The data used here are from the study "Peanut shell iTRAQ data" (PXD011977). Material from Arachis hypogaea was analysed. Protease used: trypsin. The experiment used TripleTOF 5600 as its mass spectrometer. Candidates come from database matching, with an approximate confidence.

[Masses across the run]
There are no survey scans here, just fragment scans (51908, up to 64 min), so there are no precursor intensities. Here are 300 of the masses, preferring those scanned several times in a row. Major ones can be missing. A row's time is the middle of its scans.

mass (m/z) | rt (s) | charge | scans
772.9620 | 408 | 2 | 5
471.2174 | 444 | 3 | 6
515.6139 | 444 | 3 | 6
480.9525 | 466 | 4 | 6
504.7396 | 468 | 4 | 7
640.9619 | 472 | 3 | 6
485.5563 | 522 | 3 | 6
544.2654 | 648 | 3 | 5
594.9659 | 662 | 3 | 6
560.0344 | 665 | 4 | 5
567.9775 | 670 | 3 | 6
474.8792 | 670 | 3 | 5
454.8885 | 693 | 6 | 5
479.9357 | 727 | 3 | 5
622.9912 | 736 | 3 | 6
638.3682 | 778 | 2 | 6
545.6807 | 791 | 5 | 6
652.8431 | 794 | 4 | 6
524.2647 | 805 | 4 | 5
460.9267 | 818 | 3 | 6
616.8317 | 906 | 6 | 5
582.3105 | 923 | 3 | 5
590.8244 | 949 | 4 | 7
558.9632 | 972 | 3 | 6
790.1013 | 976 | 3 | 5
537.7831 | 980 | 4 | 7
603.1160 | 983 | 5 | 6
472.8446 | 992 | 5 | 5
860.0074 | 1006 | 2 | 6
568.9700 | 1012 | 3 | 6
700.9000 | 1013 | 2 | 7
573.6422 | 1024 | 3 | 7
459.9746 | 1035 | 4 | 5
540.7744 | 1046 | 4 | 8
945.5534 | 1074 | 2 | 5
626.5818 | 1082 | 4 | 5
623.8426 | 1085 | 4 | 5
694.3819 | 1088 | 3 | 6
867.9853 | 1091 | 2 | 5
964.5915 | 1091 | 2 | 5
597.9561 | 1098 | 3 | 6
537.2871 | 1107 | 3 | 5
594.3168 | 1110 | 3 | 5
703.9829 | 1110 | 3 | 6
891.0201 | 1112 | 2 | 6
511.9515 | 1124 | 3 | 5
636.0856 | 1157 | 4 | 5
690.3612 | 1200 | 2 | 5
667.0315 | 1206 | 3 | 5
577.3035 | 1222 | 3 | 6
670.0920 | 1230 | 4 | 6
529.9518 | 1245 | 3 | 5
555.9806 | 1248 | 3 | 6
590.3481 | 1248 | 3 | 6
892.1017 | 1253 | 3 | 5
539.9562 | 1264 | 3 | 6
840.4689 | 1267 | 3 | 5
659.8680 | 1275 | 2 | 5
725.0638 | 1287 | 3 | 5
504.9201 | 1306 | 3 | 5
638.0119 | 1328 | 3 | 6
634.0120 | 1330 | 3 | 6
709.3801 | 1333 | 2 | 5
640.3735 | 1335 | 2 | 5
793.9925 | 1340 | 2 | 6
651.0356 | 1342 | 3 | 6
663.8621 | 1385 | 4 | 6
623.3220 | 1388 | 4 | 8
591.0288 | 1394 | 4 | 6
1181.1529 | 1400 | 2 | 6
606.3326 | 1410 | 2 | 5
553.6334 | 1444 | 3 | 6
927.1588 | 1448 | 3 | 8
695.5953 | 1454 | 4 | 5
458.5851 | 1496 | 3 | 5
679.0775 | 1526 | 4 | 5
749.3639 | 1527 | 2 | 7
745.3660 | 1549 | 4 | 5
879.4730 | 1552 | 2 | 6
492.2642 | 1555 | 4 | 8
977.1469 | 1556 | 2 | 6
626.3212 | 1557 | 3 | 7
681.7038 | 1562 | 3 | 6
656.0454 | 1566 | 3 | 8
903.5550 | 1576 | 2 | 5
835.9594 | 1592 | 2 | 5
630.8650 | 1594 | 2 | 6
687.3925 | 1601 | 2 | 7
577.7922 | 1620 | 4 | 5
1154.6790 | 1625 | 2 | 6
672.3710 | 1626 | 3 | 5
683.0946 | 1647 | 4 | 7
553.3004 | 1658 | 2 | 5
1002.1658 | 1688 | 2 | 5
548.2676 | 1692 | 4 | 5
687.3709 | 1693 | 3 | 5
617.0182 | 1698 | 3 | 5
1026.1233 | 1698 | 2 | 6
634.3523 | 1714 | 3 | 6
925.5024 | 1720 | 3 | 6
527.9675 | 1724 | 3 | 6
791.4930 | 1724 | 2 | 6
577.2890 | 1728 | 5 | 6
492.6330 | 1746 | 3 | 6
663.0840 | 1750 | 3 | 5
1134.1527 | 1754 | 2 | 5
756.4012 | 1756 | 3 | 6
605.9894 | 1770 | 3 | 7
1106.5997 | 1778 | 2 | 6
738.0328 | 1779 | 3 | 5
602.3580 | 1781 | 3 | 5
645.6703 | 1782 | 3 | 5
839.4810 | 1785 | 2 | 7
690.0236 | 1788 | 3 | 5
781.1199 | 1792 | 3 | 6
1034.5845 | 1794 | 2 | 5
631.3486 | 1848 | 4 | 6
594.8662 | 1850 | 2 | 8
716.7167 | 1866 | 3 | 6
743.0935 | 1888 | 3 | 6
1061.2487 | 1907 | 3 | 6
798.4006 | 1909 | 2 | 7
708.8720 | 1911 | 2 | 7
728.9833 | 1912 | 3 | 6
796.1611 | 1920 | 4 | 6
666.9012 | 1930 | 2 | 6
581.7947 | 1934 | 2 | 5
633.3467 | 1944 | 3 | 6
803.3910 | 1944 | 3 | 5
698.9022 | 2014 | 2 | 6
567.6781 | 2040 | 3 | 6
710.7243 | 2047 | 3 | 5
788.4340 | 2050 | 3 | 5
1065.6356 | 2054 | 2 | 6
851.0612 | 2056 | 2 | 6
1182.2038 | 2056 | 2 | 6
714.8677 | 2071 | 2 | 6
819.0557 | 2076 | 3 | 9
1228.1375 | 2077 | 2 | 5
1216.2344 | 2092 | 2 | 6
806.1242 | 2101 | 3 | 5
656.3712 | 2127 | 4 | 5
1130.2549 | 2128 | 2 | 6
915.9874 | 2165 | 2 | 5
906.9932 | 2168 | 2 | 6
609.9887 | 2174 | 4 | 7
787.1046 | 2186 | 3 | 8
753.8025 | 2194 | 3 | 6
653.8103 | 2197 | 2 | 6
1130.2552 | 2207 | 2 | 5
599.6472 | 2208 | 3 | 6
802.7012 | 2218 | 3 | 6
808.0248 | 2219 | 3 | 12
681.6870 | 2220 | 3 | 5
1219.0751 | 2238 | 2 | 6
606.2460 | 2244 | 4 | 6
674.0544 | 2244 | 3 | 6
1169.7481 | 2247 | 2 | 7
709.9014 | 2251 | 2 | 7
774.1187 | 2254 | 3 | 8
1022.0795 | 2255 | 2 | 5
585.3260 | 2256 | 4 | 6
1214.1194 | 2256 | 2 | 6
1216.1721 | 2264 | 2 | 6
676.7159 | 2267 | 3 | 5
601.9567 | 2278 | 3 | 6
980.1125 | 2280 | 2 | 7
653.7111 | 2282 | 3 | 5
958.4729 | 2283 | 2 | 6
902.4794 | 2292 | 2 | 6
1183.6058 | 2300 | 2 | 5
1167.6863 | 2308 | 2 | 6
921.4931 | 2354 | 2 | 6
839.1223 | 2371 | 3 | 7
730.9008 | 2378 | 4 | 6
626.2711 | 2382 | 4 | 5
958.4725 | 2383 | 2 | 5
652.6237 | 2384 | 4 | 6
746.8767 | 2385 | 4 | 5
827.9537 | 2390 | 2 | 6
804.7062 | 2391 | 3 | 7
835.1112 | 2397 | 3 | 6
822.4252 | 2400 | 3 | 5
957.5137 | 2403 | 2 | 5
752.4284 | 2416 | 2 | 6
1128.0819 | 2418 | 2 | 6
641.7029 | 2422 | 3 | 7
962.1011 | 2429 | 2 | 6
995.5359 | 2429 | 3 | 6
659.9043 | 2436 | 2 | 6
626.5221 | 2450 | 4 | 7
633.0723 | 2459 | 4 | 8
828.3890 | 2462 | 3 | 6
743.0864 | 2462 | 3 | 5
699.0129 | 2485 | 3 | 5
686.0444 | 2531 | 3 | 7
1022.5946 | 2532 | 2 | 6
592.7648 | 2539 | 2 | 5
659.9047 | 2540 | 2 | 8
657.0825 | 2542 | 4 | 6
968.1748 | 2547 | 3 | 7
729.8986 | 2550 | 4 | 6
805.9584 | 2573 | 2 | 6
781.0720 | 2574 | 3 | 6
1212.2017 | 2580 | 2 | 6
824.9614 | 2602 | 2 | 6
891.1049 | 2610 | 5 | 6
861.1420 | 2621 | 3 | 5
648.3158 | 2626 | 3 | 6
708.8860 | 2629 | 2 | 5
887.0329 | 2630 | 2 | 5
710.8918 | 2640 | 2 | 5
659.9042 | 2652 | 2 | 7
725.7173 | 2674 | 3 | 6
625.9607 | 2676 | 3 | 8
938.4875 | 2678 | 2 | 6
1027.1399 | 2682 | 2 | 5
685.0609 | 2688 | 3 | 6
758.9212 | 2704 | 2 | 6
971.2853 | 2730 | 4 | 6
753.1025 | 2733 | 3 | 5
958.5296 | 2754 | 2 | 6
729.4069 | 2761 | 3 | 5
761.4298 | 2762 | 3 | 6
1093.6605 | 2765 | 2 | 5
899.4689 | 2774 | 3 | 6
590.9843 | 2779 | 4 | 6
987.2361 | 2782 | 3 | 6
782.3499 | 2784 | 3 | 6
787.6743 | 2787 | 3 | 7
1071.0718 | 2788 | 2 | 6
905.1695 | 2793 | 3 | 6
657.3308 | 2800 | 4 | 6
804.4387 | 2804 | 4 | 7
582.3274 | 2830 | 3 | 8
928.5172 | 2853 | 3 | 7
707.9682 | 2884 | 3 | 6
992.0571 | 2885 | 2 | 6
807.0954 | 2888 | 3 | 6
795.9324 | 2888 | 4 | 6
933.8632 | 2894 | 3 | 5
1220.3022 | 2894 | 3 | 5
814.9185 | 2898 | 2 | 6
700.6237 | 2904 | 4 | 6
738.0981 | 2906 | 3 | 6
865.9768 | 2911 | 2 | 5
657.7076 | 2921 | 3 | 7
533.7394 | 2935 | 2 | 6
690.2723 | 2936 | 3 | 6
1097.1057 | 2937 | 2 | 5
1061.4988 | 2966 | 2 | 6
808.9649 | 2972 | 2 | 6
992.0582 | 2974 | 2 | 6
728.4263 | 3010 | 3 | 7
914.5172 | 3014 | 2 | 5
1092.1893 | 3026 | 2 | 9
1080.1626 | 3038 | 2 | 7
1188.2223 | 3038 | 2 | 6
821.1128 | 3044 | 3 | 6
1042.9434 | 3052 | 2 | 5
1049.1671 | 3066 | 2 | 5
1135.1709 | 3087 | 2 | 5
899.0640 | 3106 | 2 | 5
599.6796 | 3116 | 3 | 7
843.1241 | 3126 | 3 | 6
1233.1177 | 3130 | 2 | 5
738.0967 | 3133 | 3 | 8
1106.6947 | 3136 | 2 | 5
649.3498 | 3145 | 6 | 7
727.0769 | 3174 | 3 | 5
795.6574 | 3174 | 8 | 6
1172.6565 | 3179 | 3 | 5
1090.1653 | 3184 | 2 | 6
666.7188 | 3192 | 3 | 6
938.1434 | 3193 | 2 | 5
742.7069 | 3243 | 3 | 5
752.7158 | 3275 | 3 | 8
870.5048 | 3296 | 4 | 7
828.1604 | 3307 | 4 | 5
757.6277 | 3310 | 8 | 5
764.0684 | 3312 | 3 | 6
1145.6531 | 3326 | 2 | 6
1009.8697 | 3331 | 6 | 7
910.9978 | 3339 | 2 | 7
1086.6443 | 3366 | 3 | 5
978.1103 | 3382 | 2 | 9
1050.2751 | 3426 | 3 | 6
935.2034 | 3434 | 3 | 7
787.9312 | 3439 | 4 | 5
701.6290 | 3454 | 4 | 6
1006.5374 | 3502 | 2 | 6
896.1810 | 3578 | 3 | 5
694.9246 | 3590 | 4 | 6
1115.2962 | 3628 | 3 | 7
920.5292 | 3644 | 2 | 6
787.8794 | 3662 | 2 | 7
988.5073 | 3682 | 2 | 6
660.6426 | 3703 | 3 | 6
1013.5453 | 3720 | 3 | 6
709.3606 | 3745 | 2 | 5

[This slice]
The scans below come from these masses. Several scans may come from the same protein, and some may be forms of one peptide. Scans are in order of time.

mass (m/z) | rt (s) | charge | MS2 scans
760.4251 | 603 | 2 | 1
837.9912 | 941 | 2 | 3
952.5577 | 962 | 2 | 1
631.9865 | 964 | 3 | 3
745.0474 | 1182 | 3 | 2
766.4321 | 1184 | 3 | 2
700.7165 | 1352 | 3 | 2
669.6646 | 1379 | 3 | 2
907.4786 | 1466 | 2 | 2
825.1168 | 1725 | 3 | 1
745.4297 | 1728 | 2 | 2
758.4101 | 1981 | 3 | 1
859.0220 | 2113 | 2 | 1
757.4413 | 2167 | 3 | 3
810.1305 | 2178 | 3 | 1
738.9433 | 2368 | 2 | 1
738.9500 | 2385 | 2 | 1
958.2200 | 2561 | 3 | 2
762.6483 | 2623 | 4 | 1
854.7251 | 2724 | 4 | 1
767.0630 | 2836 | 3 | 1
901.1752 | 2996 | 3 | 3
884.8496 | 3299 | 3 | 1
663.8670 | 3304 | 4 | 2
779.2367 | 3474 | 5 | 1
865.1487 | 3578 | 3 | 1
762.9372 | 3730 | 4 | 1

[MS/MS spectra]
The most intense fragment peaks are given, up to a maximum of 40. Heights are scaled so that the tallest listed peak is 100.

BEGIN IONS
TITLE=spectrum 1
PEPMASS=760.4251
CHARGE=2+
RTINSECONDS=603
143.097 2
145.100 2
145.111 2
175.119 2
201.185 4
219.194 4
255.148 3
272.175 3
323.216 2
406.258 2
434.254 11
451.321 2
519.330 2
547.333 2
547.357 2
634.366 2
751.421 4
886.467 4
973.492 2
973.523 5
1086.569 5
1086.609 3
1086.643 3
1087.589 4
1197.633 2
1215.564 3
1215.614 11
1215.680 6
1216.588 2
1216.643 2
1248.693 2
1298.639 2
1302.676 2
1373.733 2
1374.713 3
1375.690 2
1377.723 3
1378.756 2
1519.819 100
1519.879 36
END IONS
Shortlist:
1. (itraq8)-ELSTNSQLAPR	99%
Assigned peaks: 434.254 (b1); 751.421 (prec-H2O^2); 886.467 (y8); 272.175 (y2); 1086.609 (y10); 255.148 (y2-NH3); 973.492 (y9); 1248.693 (b9); 406.258 (a1); 634.366 (b3); 547.333 (b2); 175.119 (y1)

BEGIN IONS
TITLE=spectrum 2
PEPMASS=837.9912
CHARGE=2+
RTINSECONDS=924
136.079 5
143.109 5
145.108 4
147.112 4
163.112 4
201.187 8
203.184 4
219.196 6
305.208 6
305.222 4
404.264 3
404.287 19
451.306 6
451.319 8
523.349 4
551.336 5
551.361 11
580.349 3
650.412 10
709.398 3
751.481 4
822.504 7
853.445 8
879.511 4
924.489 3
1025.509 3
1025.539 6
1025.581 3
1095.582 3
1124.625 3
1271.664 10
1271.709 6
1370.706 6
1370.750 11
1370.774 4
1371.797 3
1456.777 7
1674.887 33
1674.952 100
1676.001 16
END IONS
Shortlist:
1. (itraq8)-VFVTAGSEEK(itraq8)	99%
Assigned peaks: 404.287 (b1); 650.412 (b3); 1271.664 (y9); 853.445 (y5); 451.319 (y1); 822.504 (b5); 1025.539 (y7); 305.208 (cleaved tag); 551.336 (b2); 523.349 (a2); 879.511 (b6); 580.349 (y2); 1095.582 (b8); 709.398 (y3); 924.489 (y6); 1124.625 (y8)

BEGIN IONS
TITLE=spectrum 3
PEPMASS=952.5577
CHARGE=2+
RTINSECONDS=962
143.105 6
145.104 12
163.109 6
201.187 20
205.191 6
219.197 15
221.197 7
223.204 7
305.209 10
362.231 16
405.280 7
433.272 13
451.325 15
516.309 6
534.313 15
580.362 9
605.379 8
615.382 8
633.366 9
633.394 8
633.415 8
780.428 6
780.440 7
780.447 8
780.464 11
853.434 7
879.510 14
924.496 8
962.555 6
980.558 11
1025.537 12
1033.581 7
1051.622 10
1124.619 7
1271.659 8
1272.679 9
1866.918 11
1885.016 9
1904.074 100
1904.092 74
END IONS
Compared with scan 2, the neutral mass is about 229.13 Da heavier. Recurring here: scan 2's y1, y2, y6, y7, y8 and y9. Shifted by that mass: scan 2's b2 to 780.464 (b5 here), b5 to 1051.622 (b8 here).
Shortlist:
1. (itraq8)-GATVFVTAGSEEK(itraq8)	99%
Assigned peaks: 1904.074 (prec); 362.231 (b1); 451.325 (y1); 534.313 (b3); 879.510 (b6); 433.272 (b2); 1025.537 (y7); 980.558 (b7); 780.464 (b5); 1051.622 (b8); 580.362 (y2); 1271.659 (y9); 924.496 (y6); 615.382 (b4-H2O); 633.394 (b4); 1124.619 (y8); 1033.581 (b8-H2O); 405.280 (a2); 962.555 (b7-H2O); 516.309 (b3-H2O)

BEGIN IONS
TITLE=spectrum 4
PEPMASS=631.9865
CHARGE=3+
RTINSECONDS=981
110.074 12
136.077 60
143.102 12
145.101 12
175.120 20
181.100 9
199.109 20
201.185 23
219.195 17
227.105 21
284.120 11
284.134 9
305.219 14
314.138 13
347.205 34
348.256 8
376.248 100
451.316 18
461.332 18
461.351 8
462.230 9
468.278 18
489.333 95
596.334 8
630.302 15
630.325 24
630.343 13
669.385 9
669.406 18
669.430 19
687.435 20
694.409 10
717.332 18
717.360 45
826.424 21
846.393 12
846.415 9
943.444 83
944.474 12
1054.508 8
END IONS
Shortlist:
1. (itraq8)-ALPTYTPESPADATR	99%
Assigned peaks: 376.248 (b1); 489.333 (b2); 943.444 (y9); 136.077 (Y immonium); 717.360 (y7); 347.205 (y3); 630.325 (y6); 199.109 (internal-PT); 687.435 (b4); 175.120 (y1); 669.430 (b4-H2O); 461.332 (a2); 846.393 (y8); 462.230 (y4); 348.256 (a1)

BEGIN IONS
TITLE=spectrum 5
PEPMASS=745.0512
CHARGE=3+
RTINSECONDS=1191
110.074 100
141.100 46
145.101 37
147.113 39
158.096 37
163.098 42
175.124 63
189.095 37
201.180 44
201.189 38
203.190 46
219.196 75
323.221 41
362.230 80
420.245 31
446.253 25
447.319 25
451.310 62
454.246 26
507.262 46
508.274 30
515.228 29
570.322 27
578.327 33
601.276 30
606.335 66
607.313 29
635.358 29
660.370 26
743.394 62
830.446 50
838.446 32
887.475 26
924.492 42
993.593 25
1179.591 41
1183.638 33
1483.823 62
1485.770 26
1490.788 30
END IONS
Shortlist:
1. (itraq8)-SDVHLSAEEEAAIEAEAR selected as M+2	60%
Assigned peaks: 110.074 (H immonium); 606.335 (b3); 743.394 (b4); 830.446 (y8); 507.262 (b2)

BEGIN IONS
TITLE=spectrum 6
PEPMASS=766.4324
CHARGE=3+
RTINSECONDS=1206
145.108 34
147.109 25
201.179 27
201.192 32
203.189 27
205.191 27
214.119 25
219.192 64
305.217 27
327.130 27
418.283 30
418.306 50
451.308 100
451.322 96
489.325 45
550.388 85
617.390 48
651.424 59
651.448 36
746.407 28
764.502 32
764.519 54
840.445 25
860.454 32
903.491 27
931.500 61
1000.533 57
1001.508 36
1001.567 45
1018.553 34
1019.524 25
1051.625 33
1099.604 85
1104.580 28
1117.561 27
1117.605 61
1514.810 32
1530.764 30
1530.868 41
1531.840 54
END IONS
Shortlist:
1. (itraq8)-LAQENASVQDTALTVK(itraq8) selected as M+1	85%
2. (itraq8)-LAQENASVQ(deam)DTALTVK(itraq8)	15%
Assigned peaks, taking the likeliest candidate: 451.322 (y1); 550.388 (y2); 1099.604 (b8-H2O); 1117.605 (b8); 931.500 (b6); 651.424 (y3); 1000.533 (b7-H2O); 764.519 (y4); 617.390 (b3); 489.325 (b2); 1001.508 (b7-NH3); 1018.553 (b7); 1051.625 (y7); 418.283 (y5^2); 840.445 (y13^2)

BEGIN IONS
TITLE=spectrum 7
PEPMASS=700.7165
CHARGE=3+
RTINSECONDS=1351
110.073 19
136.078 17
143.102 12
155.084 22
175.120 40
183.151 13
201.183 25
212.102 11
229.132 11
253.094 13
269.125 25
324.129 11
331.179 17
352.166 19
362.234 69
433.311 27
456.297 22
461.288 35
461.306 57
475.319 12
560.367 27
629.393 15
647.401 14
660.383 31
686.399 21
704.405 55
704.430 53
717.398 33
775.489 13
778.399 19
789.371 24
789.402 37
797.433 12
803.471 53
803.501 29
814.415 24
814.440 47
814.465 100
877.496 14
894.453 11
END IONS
Shortlist:
1. (itraq8)-GVVSGVPGNTNPGGFPIAR	99%
Assigned peaks: 814.465 (y8); 362.234 (b1); 461.306 (b2); 704.430 (b5); 175.120 (y1); 717.398 (y7); 660.383 (y6); 803.501 (b6); 560.367 (b3); 433.311 (a2); 269.125 (internal-PGN); 155.084 (internal-PG); 456.297 (y4); 629.393 (b4-H2O); 647.401 (b4); 797.433 (y8-NH3); 229.132 (y2-NH3)

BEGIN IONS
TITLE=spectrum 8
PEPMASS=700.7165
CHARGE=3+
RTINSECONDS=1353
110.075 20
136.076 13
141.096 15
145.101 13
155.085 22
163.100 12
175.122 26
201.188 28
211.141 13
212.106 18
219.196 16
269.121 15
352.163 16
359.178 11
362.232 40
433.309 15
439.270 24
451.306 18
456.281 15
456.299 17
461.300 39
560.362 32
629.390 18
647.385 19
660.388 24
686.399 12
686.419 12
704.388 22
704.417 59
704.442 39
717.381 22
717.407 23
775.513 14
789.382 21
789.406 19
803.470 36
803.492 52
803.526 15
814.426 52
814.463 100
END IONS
Same precursor as scan 7 and at about the same time. Shared peaks include that scan's b3, b5, b6, y1, y4, y6, y7 and y8.
Shortlist:
1. (itraq8)-GVVSGVPGNTNPGGFPIAR	99%
Assigned peaks: 814.463 (y8); 704.417 (b5); 803.492 (b6); 362.232 (b1); 461.300 (b2); 560.362 (b3); 175.122 (y1); 660.388 (y6); 439.270 (y4-NH3); 717.407 (y7); 629.390 (b4-H2O); 456.299 (y4); 433.309 (a2); 686.419 (b5-H2O)

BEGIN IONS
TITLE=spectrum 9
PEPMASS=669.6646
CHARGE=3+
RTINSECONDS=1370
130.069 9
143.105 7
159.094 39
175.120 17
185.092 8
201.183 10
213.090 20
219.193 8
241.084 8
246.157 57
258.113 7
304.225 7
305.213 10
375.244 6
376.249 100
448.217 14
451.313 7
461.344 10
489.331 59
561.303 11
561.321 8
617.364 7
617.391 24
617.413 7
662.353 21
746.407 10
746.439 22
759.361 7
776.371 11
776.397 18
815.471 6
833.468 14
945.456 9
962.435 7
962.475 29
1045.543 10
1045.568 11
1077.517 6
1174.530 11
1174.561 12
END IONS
Shortlist:
1. (itraq8)-AIQESPDWNTLSDAR	99%
Assigned peaks: 376.249 (b1); 489.331 (b2); 246.157 (y2); 159.094 (W immonium); 962.475 (y8); 617.391 (b3); 746.439 (b4); 662.353 (y6); 213.090 (internal-PD); 776.397 (y7); 175.120 (y1); 833.468 (b5); 448.217 (y4); 1174.561 (y10); 561.303 (y5); 1045.543 (b7); 305.213 (cleaved tag); 461.344 (a2); 945.456 (y8-NH3); 185.092 (internal-SP); 759.361 (y7-NH3); 1077.517 (y9); 815.471 (b5-H2O)

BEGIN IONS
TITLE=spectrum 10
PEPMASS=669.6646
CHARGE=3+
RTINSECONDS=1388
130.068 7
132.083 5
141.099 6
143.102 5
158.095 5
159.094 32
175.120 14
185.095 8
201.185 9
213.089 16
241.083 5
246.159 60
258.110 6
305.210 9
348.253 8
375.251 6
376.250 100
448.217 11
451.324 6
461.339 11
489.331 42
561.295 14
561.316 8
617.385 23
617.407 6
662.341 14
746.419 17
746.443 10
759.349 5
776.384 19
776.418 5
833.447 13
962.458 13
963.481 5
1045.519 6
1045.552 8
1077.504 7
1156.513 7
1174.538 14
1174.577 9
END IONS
The same precursor as scan 9 and at about the same time. The peaks in common include that scan's y2, y4, y5, y6, y7, y8, y9 and y10.
Shortlist:
1. (itraq8)-AIQESPDWNTLSDAR	99%
Assigned peaks: 376.250 (b1); 246.159 (y2); 489.331 (b2); 159.094 (W immonium); 617.385 (b3); 776.384 (y7); 662.341 (y6); 175.120 (y1); 561.295 (y5); 1174.538 (y10); 962.458 (y8); 448.217 (y4); 461.339 (a2); 746.443 (b4); 305.210 (cleaved tag); 1045.552 (b7); 348.253 (a1); 1077.504 (y9); 258.110 (internal-QE); 759.349 (y7-NH3); 158.095 (y1-NH3)

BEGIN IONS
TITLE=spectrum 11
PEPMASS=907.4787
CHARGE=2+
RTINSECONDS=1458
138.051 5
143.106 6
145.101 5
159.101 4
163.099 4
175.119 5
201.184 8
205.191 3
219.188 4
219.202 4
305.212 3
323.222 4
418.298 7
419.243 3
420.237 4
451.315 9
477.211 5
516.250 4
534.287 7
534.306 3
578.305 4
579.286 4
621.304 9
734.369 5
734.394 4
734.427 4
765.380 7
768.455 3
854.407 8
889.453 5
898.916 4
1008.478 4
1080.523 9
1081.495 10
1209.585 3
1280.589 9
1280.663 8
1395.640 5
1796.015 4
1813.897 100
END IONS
Shortlist:
1. (itraq8)-NDSIPEFEQFQR	99%
Assigned peaks: 1813.897 (prec); 621.304 (b3); 1080.523 (y8); 854.407 (y6); 534.287 (b2); 1395.640 (y11); 175.119 (y1); 578.305 (y4); 734.394 (b4); 305.212 (cleaved tag)

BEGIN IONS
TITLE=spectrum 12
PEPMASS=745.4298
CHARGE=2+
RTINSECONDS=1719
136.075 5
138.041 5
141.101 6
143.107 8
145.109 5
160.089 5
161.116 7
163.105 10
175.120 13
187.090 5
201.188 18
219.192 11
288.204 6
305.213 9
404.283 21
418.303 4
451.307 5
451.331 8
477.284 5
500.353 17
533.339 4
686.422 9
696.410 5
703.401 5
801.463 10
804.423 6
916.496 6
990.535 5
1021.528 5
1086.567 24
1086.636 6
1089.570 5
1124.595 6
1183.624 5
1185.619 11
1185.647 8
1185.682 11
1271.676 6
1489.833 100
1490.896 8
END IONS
Shortlist:
1. (itraq8)-VGLDDADVLIR	99%
Assigned peaks: 1086.567 (y10); 404.283 (b1); 500.353 (y4); 175.120 (y1); 305.213 (cleaved tag); 686.422 (y6); 288.204 (y2); 1089.570 (b8)

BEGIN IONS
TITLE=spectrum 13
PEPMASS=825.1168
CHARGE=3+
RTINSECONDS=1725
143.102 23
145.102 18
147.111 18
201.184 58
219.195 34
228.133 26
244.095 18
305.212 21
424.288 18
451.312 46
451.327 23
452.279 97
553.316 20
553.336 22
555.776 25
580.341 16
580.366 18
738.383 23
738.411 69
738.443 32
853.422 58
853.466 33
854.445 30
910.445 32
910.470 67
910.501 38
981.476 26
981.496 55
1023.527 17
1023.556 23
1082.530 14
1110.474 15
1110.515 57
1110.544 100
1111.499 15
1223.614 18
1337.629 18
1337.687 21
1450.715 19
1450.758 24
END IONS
Shortlist:
1. (itraq8)-FTGQDQEINLLGDGTEK(itraq8)	99%
Assigned peaks: 1110.544 (b7); 452.279 (b1); 738.411 (b4); 910.470 (y6); 853.422 (b5); 981.496 (b6); 451.312 (y1); 853.466 (y5); 738.443 (y4); 228.133 (internal-IN); 1450.758 (b10); 1023.556 (y7); 553.336 (b2); 1337.687 (b9); 305.212 (cleaved tag); 424.288 (a1); 244.095 (internal-QD); 580.366 (y2); 1223.614 (b8)

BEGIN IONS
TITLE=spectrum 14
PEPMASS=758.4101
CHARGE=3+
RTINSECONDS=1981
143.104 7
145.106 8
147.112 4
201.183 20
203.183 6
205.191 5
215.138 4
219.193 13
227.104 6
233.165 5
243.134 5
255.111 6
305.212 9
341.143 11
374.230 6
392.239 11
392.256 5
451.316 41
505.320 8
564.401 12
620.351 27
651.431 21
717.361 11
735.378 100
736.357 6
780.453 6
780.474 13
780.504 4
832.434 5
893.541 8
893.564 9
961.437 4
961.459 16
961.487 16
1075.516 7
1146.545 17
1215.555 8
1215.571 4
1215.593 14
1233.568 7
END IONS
Shortlist:
1. (itraq8)-SLDDPENASFLESIK(itraq8)	99%
Assigned peaks: 735.378 (b4); 451.316 (y1); 620.351 (b3); 651.431 (y3); 1146.545 (b8); 961.487 (b6); 780.474 (y4); 564.401 (y2); 717.361 (b4-H2O); 392.239 (b1); 341.143 (internal-PEN); 893.564 (y5); 305.212 (cleaved tag); 505.320 (b2); 1233.568 (b9); 1075.516 (b7); 832.434 (b5); 243.134 (internal-LE); 215.138 (internal-LE-CO); 1215.571 (b9-H2O)

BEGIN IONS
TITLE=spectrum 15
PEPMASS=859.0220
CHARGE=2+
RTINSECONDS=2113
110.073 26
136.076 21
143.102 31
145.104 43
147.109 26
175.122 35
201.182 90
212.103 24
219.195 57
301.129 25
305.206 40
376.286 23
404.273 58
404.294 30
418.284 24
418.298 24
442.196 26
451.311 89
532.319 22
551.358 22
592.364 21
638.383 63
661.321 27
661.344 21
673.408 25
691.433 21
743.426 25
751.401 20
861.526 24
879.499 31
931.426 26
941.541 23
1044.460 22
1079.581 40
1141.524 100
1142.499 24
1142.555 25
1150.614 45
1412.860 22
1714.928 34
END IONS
Shortlist:
1. (itraq8)-LSSVLGIYEK(itraq8)	99%
Assigned peaks: 743.426 (y3); 418.298 (b1); 861.526 (b6); 136.076 (Y immonium); 592.364 (b3); 691.433 (b4)
Another precursor seems to contribute: (itraq8)-VFSPGSAEAVALPNPGDYHWR (3+, m/z 858.79): 638.383 (b3); 661.321 (y4); 1141.524 (y9); 1150.614 (b9)

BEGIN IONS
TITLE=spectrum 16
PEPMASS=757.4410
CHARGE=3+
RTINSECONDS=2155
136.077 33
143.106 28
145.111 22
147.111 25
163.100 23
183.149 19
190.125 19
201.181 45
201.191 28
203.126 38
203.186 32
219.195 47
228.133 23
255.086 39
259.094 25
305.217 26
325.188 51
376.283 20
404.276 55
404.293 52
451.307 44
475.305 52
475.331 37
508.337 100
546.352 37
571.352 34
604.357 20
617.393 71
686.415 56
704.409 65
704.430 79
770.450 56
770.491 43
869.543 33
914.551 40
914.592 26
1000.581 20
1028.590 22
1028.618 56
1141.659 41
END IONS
Shortlist:
1. (itraq8)-VAAASPINLEMVYVGK(itraq8)	99%
Assigned peaks: 508.337 (y2); 704.430 (b5); 617.393 (b4); 1028.618 (b8); 686.415 (b5-H2O); 404.276 (b1); 325.188 (internal-PIN); 914.551 (b7); 546.352 (b3); 869.543 (y5); 136.077 (Y immonium); 376.283 (a1); 1000.581 (y6)

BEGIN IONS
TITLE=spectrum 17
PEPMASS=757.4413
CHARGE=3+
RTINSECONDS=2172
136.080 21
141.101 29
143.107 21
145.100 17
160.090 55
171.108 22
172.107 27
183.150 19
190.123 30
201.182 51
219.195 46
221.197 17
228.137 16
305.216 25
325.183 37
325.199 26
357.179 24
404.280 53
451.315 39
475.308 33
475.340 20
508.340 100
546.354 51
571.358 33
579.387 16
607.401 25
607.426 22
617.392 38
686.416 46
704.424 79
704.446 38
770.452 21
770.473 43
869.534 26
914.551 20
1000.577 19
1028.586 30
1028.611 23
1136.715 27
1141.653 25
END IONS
The same precursor as scan 16 and at about the same time. Recurring here: scan 16's b3, b4, b5, b7, b8, y2, y5 and y6.
Shortlist:
1. (itraq8)-VAAASPINLEMVYVGK(itraq8)	99%
Assigned peaks: 508.340 (y2); 704.424 (b5); 404.280 (b1); 546.354 (b3); 686.416 (b5-H2O); 770.473 (y4); 451.315 (y1); 617.392 (b4); 869.534 (y5); 607.401 (y3); 1028.611 (b8); 914.551 (b7); 1000.577 (y6)

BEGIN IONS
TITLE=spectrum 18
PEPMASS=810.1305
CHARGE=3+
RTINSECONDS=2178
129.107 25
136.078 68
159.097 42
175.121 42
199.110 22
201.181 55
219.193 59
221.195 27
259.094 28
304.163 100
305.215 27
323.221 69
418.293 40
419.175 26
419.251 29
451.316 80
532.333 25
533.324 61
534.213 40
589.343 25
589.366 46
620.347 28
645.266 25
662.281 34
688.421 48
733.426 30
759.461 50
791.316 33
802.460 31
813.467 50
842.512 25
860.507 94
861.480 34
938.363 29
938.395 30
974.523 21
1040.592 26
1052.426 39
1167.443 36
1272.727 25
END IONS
Shortlist:
1. (itraq8)-NIGVATPTLQEWTNFK(itraq8) selected as M+1	90%
Assigned peaks: 860.507 (b6); 451.316 (y1); 813.467 (y4); 759.461 (b5); 688.421 (b4); 419.251 (b1); 1040.592 (b8-H2O); 532.333 (b2)

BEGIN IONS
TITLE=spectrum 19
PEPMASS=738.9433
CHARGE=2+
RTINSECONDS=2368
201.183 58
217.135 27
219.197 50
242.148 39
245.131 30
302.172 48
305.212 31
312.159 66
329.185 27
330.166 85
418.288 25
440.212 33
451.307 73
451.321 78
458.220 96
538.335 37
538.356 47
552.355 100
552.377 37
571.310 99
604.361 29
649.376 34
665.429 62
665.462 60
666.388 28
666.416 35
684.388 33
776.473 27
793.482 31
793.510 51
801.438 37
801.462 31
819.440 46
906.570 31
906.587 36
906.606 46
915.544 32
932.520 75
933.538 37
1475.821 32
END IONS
Shortlist:
1. (ac)-SSLQLLQLTK(itraq8)	99%
Assigned peaks: 552.355 (y2); 571.310 (b5); 458.220 (b4); 330.166 (b3); 451.321 (y1); 312.159 (b3-H2O); 665.429 (y9-H2O^2); 665.462 (y3); 793.510 (y4); 302.172 (a3); 242.148 (internal-LQ); 906.587 (y5); 440.212 (b4-H2O); 684.388 (b6); 305.212 (cleaved tag); 666.388 (b6-H2O); 329.185 (internal-SLQ); 776.473 (y4-NH3)

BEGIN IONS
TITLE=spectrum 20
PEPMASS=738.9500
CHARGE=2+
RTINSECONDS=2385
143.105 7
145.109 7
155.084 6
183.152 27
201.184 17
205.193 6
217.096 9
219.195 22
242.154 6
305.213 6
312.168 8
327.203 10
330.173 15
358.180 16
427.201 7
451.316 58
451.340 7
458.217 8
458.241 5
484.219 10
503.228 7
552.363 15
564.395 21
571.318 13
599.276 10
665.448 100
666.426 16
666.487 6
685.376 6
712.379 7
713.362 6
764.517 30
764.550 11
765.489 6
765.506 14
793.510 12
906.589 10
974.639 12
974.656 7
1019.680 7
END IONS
The same precursor as scan 19 and at about the same time. Recurring here: scan 19's b4, b5, y1, y2, y3, y4 and y5.
Shortlist:
1. (ac)-SSLQLLQLTK(itraq8)	99%
Assigned peaks: 665.448 (y3); 451.316 (y1); 552.363 (y2); 571.318 (b5); 793.510 (y4); 906.589 (y5); 458.217 (b4); 1019.680 (y6); 305.213 (cleaved tag)

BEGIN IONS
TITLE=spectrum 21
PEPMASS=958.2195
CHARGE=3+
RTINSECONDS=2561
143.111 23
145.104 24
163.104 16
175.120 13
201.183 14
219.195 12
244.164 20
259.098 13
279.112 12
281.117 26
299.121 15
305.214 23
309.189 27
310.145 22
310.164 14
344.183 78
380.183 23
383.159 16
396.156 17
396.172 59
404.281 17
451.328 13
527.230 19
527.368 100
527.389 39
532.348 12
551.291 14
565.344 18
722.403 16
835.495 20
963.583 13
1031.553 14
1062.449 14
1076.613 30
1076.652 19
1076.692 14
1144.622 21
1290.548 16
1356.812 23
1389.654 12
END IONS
Shortlist:
1. (itraq8)-GVNFIQIPTTVM(ox)AQVDSSVGGK(itraq8)	60%
Assigned peaks: 305.214 (cleaved tag); 835.495 (b5); 1076.652 (b7); 722.403 (b4)

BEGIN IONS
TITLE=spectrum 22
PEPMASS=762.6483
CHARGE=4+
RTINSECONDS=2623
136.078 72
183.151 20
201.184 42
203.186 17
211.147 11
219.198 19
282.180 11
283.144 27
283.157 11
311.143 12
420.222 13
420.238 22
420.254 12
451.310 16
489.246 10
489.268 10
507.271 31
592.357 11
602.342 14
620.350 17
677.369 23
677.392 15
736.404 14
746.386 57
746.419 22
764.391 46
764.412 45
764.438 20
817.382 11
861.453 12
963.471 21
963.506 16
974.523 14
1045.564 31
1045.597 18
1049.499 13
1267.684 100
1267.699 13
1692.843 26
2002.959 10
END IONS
Shortlist:
1. (itraq8)-DSLGSPIAYFYFDPYSRPSEK(itraq8)	99%
Assigned peaks: 136.078 (Y immonium); 746.386 (b5-H2O); 764.412 (b5); 507.271 (b2); 1692.843 (y11); 677.369 (b4); 420.238 (b1); 746.419 (y4-H2O); 764.438 (y4); 1045.597 (b8); 620.350 (b3); 451.310 (y1); 974.523 (b7); 736.404 (a5); 602.342 (b3-H2O); 1267.699 (y8); 861.453 (b6); 592.357 (a3); 282.180 (internal-PIA); 489.268 (b2-H2O); 2002.959 (y13)

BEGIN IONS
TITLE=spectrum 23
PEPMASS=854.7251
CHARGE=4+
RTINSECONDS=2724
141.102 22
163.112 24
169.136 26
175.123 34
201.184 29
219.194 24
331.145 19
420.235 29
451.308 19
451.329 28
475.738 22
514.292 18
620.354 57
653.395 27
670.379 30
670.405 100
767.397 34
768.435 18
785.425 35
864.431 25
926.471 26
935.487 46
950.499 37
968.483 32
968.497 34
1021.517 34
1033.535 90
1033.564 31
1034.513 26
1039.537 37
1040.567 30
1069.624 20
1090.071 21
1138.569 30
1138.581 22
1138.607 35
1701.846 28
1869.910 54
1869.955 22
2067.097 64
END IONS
Shortlist:
1. (itraq8)-DTVFNSAVVLPVPAGGPTVTFAADDPLRER	90%
Assigned peaks: 670.405 (y5); 1033.535 (y20^2); 620.354 (b3); 935.487 (y18^2); 1039.537 (b7); 950.499 (b6-H2O); 785.425 (y6); 1138.607 (b8); 1021.517 (b7-H2O); 968.497 (b6); 420.235 (b1); 1701.846 (y16); 926.471 (y18-H2O^2); 864.431 (b5-NH3); 1869.955 (y18); 1090.071 (y21^2)

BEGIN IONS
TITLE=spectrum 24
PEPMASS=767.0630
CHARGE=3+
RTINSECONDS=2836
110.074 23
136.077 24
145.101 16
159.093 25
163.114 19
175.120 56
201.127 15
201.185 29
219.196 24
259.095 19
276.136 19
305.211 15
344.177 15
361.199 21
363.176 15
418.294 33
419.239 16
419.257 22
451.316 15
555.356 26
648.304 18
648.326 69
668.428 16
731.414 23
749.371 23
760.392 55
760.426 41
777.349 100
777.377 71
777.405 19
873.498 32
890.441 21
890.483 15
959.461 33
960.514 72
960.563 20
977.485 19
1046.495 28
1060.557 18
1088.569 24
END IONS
Shortlist:
1. (itraq8)-NNDEISSFQSLSAQLWR	99%
Assigned peaks: 960.514 (y8); 777.377 (b4); 648.326 (b3); 175.120 (y1); 959.461 (b6-H2O); 873.498 (y7); 1046.495 (b7-H2O); 159.093 (W immonium); 1088.569 (y9); 749.371 (a4); 419.257 (b1); 890.441 (b5); 361.199 (y2); 276.136 (internal-FQ); 977.485 (b6); 305.211 (cleaved tag); 344.177 (y2-NH3)

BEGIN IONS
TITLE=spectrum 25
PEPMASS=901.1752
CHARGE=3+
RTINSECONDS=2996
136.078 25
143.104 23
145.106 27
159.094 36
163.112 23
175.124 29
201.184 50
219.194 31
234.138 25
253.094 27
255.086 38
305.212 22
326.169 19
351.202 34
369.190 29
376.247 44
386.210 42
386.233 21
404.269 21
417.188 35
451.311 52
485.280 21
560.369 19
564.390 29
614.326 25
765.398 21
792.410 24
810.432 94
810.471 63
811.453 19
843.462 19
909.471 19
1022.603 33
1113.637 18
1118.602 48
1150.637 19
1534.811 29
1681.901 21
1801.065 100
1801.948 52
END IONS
Shortlist: no peptide assigned

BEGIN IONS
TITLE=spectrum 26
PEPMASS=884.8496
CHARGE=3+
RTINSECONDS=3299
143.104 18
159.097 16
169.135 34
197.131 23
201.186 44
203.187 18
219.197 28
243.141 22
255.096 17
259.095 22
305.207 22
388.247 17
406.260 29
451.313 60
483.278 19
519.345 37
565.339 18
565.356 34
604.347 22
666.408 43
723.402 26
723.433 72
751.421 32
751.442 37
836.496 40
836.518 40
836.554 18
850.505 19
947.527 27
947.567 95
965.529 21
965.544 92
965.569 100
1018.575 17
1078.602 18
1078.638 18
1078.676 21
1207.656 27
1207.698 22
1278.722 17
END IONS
Shortlist:
1. (itraq8)-TLFGIEIEAADGLAPVWNK(itraq8)	99%
Assigned peaks: 965.569 (b6); 947.567 (y5); 723.433 (b4); 451.313 (y1); 666.408 (b3); 836.518 (b5); 519.345 (b2); 751.442 (y3); 565.356 (y2); 406.260 (b1); 723.402 (y11^2); 1207.698 (b8); 965.529 (y15^2); 850.505 (y4); 1078.638 (b7); 1278.722 (b9)

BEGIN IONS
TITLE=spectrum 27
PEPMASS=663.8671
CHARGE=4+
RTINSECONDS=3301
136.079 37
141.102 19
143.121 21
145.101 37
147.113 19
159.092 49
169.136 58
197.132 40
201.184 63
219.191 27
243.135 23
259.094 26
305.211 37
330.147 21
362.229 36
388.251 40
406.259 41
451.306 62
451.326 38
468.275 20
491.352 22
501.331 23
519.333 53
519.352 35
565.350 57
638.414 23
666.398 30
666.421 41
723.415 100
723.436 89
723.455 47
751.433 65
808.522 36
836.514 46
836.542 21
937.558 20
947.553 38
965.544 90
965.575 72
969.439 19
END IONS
Same neutral mass as scan 26, in a different charge state and at about the same time. Shared peaks include that scan's b4, b5, b6, y2, y3, y5, y11^2 and y15^2.
Shortlist:
1. (itraq8)-TLFGIEIEAADGLAPVWNK(itraq8)	99%
Assigned peaks: 723.415 (y11^2); 965.544 (y15^2); 723.436 (b4); 965.575 (b6); 751.433 (y3); 169.136 (internal-PV-CO); 565.350 (y2); 159.092 (W immonium); 836.514 (b5); 406.259 (b1); 666.421 (b3); 197.132 (internal-PV); 451.326 (y1); 947.553 (y5); 519.352 (b2); 243.135 (internal-IE); 501.331 (b2-H2O); 638.414 (a3); 491.352 (a2)

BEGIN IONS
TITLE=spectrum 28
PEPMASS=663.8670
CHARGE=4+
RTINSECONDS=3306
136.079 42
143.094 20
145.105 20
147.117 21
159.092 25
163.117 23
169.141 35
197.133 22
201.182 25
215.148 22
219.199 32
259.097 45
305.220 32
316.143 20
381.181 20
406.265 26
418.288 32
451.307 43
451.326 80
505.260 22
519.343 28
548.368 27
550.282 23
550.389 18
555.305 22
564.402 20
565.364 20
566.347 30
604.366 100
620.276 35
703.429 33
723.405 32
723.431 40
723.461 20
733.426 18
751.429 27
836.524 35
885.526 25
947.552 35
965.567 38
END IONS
Same precursor as scan 27 and at about the same time. Recurring here: scan 27's b2, b4, b5, b6, y1, y3, y5 and y11^2.
Shortlist:
1. (itraq8)-TLFGIEIEAADGLAPVWNK(itraq8)	99%
Assigned peaks: 451.326 (y1); 723.431 (b4); 965.567 (b6); 947.552 (y5); 836.524 (b5); 723.405 (y11^2); 566.347 (y7^2); 519.343 (b2); 751.429 (y3); 406.265 (b1); 159.092 (W immonium); 565.364 (y2)

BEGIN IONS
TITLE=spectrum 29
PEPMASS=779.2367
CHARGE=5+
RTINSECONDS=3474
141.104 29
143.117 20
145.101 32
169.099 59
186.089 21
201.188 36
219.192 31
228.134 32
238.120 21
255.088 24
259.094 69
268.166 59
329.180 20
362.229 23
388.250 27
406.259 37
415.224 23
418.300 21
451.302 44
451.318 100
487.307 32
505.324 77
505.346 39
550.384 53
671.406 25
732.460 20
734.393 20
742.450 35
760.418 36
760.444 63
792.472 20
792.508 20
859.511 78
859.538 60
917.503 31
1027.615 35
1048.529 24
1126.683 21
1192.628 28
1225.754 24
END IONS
Shortlist: no peptide assigned

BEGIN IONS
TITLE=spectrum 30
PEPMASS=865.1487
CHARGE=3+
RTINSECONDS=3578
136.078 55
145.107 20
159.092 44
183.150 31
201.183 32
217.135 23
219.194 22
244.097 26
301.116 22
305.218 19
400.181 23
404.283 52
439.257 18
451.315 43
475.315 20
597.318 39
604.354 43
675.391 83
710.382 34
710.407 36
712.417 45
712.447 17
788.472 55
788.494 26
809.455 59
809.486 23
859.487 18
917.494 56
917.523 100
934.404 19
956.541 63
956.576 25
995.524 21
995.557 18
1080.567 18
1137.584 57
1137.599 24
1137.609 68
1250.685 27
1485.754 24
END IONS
Shortlist:
1. (itraq8)-YELVWIPILDLNEAESTQR	90%
Assigned peaks: 136.078 (Y immonium); 159.092 (W immonium); 597.318 (b2); 710.407 (b3); 1485.754 (y13); 809.486 (b4); 934.404 (y8); 995.557 (b5)

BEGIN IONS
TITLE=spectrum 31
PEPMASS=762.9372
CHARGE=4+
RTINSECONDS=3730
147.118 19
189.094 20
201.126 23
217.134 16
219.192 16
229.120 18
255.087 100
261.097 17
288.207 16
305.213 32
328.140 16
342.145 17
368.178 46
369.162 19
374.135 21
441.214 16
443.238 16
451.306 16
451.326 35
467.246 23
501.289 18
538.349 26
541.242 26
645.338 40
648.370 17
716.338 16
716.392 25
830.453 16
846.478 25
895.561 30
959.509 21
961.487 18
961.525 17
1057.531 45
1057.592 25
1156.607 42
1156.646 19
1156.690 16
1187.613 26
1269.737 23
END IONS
Shortlist:
1. (itraq8)-EEIGLDPELVNVVTVLEPFLSK(itraq8)	90%
Assigned peaks: 451.326 (y1); 305.213 (cleaved tag); 895.561 (y5); 1187.613 (b8); 538.349 (y2); 846.478 (b5); 961.525 (b6)

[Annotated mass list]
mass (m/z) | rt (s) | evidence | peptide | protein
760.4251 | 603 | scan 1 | (itraq8)-ELSTNSQLAPR | MI domain-containing protein (A0A445EN38)
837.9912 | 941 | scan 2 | (itraq8)-VFVTAGSEEK(itraq8) | Enoyl reductase (ER) domain-containing protein (A0A445BBA7)
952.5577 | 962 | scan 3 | (itraq8)-GATVFVTAGSEEK(itraq8) | Enoyl reductase (ER) domain-containing protein (A0A445BBA7)
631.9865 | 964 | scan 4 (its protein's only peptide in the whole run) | (itraq8)-ALPTYTPESPADATR | transketolase (A0A444XUY6) (rests on one peptide)
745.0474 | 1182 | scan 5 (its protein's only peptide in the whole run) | (itraq8)-SDVHLSAEEEAAIEAEAR selected as M+2 (uncertain) | Uncharacterized protein (A0A445EW65), if the peptide is right (rests on one peptide)
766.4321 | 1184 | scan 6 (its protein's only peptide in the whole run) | (itraq8)-LAQENASVQDTALTVK(itraq8) selected as M+1 | Conserved oligomeric Golgi complex subunit 3 (A0A445EPF7) (rests on one peptide)
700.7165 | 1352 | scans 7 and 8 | (itraq8)-GVVSGVPGNTNPGGFPIAR | MI domain-containing protein (A0A445EN38)
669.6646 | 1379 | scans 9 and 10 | (itraq8)-AIQESPDWNTLSDAR | oligopeptidase A (A0A444ZVN8)
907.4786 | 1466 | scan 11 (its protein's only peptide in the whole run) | (itraq8)-NDSIPEFEQFQR | Uncharacterized protein (A0A445EW65) (rests on one peptide)
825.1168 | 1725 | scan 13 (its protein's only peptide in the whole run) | (itraq8)-FTGQDQEINLLGDGTEK(itraq8) | Nudix hydrolase 26 (A0A6B9VE69) (rests on one peptide)
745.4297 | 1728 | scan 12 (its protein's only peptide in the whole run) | (itraq8)-VGLDDADVLIR | Vesicle transport v-SNARE N-terminal domain-containing protein (A0A445D5R4) (rests on one peptide)
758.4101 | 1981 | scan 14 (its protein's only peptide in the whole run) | (itraq8)-SLDDPENASFLESIK(itraq8) | Uncharacterized protein (A0A445DJL5) (rests on one peptide)
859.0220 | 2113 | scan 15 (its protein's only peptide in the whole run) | (itraq8)-LSSVLGIYEK(itraq8) | glutathione transferase (A0A445E631) (rests on one peptide)
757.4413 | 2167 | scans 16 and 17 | (itraq8)-VAAASPINLEMVYVGK(itraq8) | Protein SIEVE ELEMENT OCCLUSION B (A0A445CUI0)
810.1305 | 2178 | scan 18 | (itraq8)-NIGVATPTLQEWTNFK(itraq8) selected as M+1 | Putative inactive nicotinamidase (A0A6B9V602)
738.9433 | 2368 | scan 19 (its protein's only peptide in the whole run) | (ac)-SSLQLLQLTK(itraq8) | ABC transporter D family member (A0A444X104) (rests on one peptide)
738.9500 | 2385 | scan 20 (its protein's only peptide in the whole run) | (ac)-SSLQLLQLTK(itraq8) | ABC transporter D family member (A0A444X104) (rests on one peptide)
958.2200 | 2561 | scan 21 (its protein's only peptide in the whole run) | (itraq8)-GVNFIQIPTTVM(ox)AQVDSSVGGK(itraq8) (uncertain) | 3-dehydroquinate synthase, chloroplastic (A0A444WUN5), if the peptide is right (rests on one peptide)
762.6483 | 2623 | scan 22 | (itraq8)-DSLGSPIAYFYFDPYSRPSEK(itraq8) | oligopeptidase A (A0A444ZVN8)
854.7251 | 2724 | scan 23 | (itraq8)-DTVFNSAVVLPVPAGGPTVTFAADDPLRER | BAHD acyltransferase DCR (A0A445EBJ7)
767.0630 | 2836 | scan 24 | (itraq8)-NNDEISSFQSLSAQLWR | BAHD acyltransferase DCR (A0A445EBJ7)
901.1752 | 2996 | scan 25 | not assigned | -
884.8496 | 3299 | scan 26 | (itraq8)-TLFGIEIEAADGLAPVWNK(itraq8) | oligopeptidase A (A0A444ZVN8)
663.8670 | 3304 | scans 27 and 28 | (itraq8)-TLFGIEIEAADGLAPVWNK(itraq8) | oligopeptidase A (A0A444ZVN8)
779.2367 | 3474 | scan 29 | not assigned | -
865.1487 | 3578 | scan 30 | (itraq8)-YELVWIPILDLNEAESTQR | Protein SIEVE ELEMENT OCCLUSION B (A0A445CUI0)
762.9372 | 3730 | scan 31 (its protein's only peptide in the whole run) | (itraq8)-EEIGLDPELVNVVTVLEPFLSK(itraq8) | Nudix hydrolase domain-containing protein (A0A445DQU1) (rests on one peptide)

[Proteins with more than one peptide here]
- Scans 1, 7 and 8: 2 peptides of MI domain-containing protein (Ahy_A01g001384, A0A445EN38). These scans cover residues 425-435 and 489-507 of its 801 residues.
- Scans 2 and 3: 2 peptides of Enoyl reductase (ER) domain-containing protein (Ahy_A10g051034, A0A445BBA7). These scans cover residues 210-222 of its 371 residues.
- Scans 9, 10, 22, 26, 27 and 28: 3 peptides of oligopeptidase A (Ahy_B03g062882, A0A444ZVN8). These scans cover residues 117-131, 419-437 and 446-466 of its 739 residues.
- Scans 16, 17 and 30: 2 peptides of Protein SIEVE ELEMENT OCCLUSION B (Ahy_A06g029900, A0A445CUI0). These scans cover residues 391-409 and 538-553 of its 735 residues.
- Scans 23 and 24: 2 peptides of BAHD acyltransferase DCR (Ahy_A02g006835, A0A445EBJ7). These scans cover residues 202-231 and 281-297 of its 471 residues.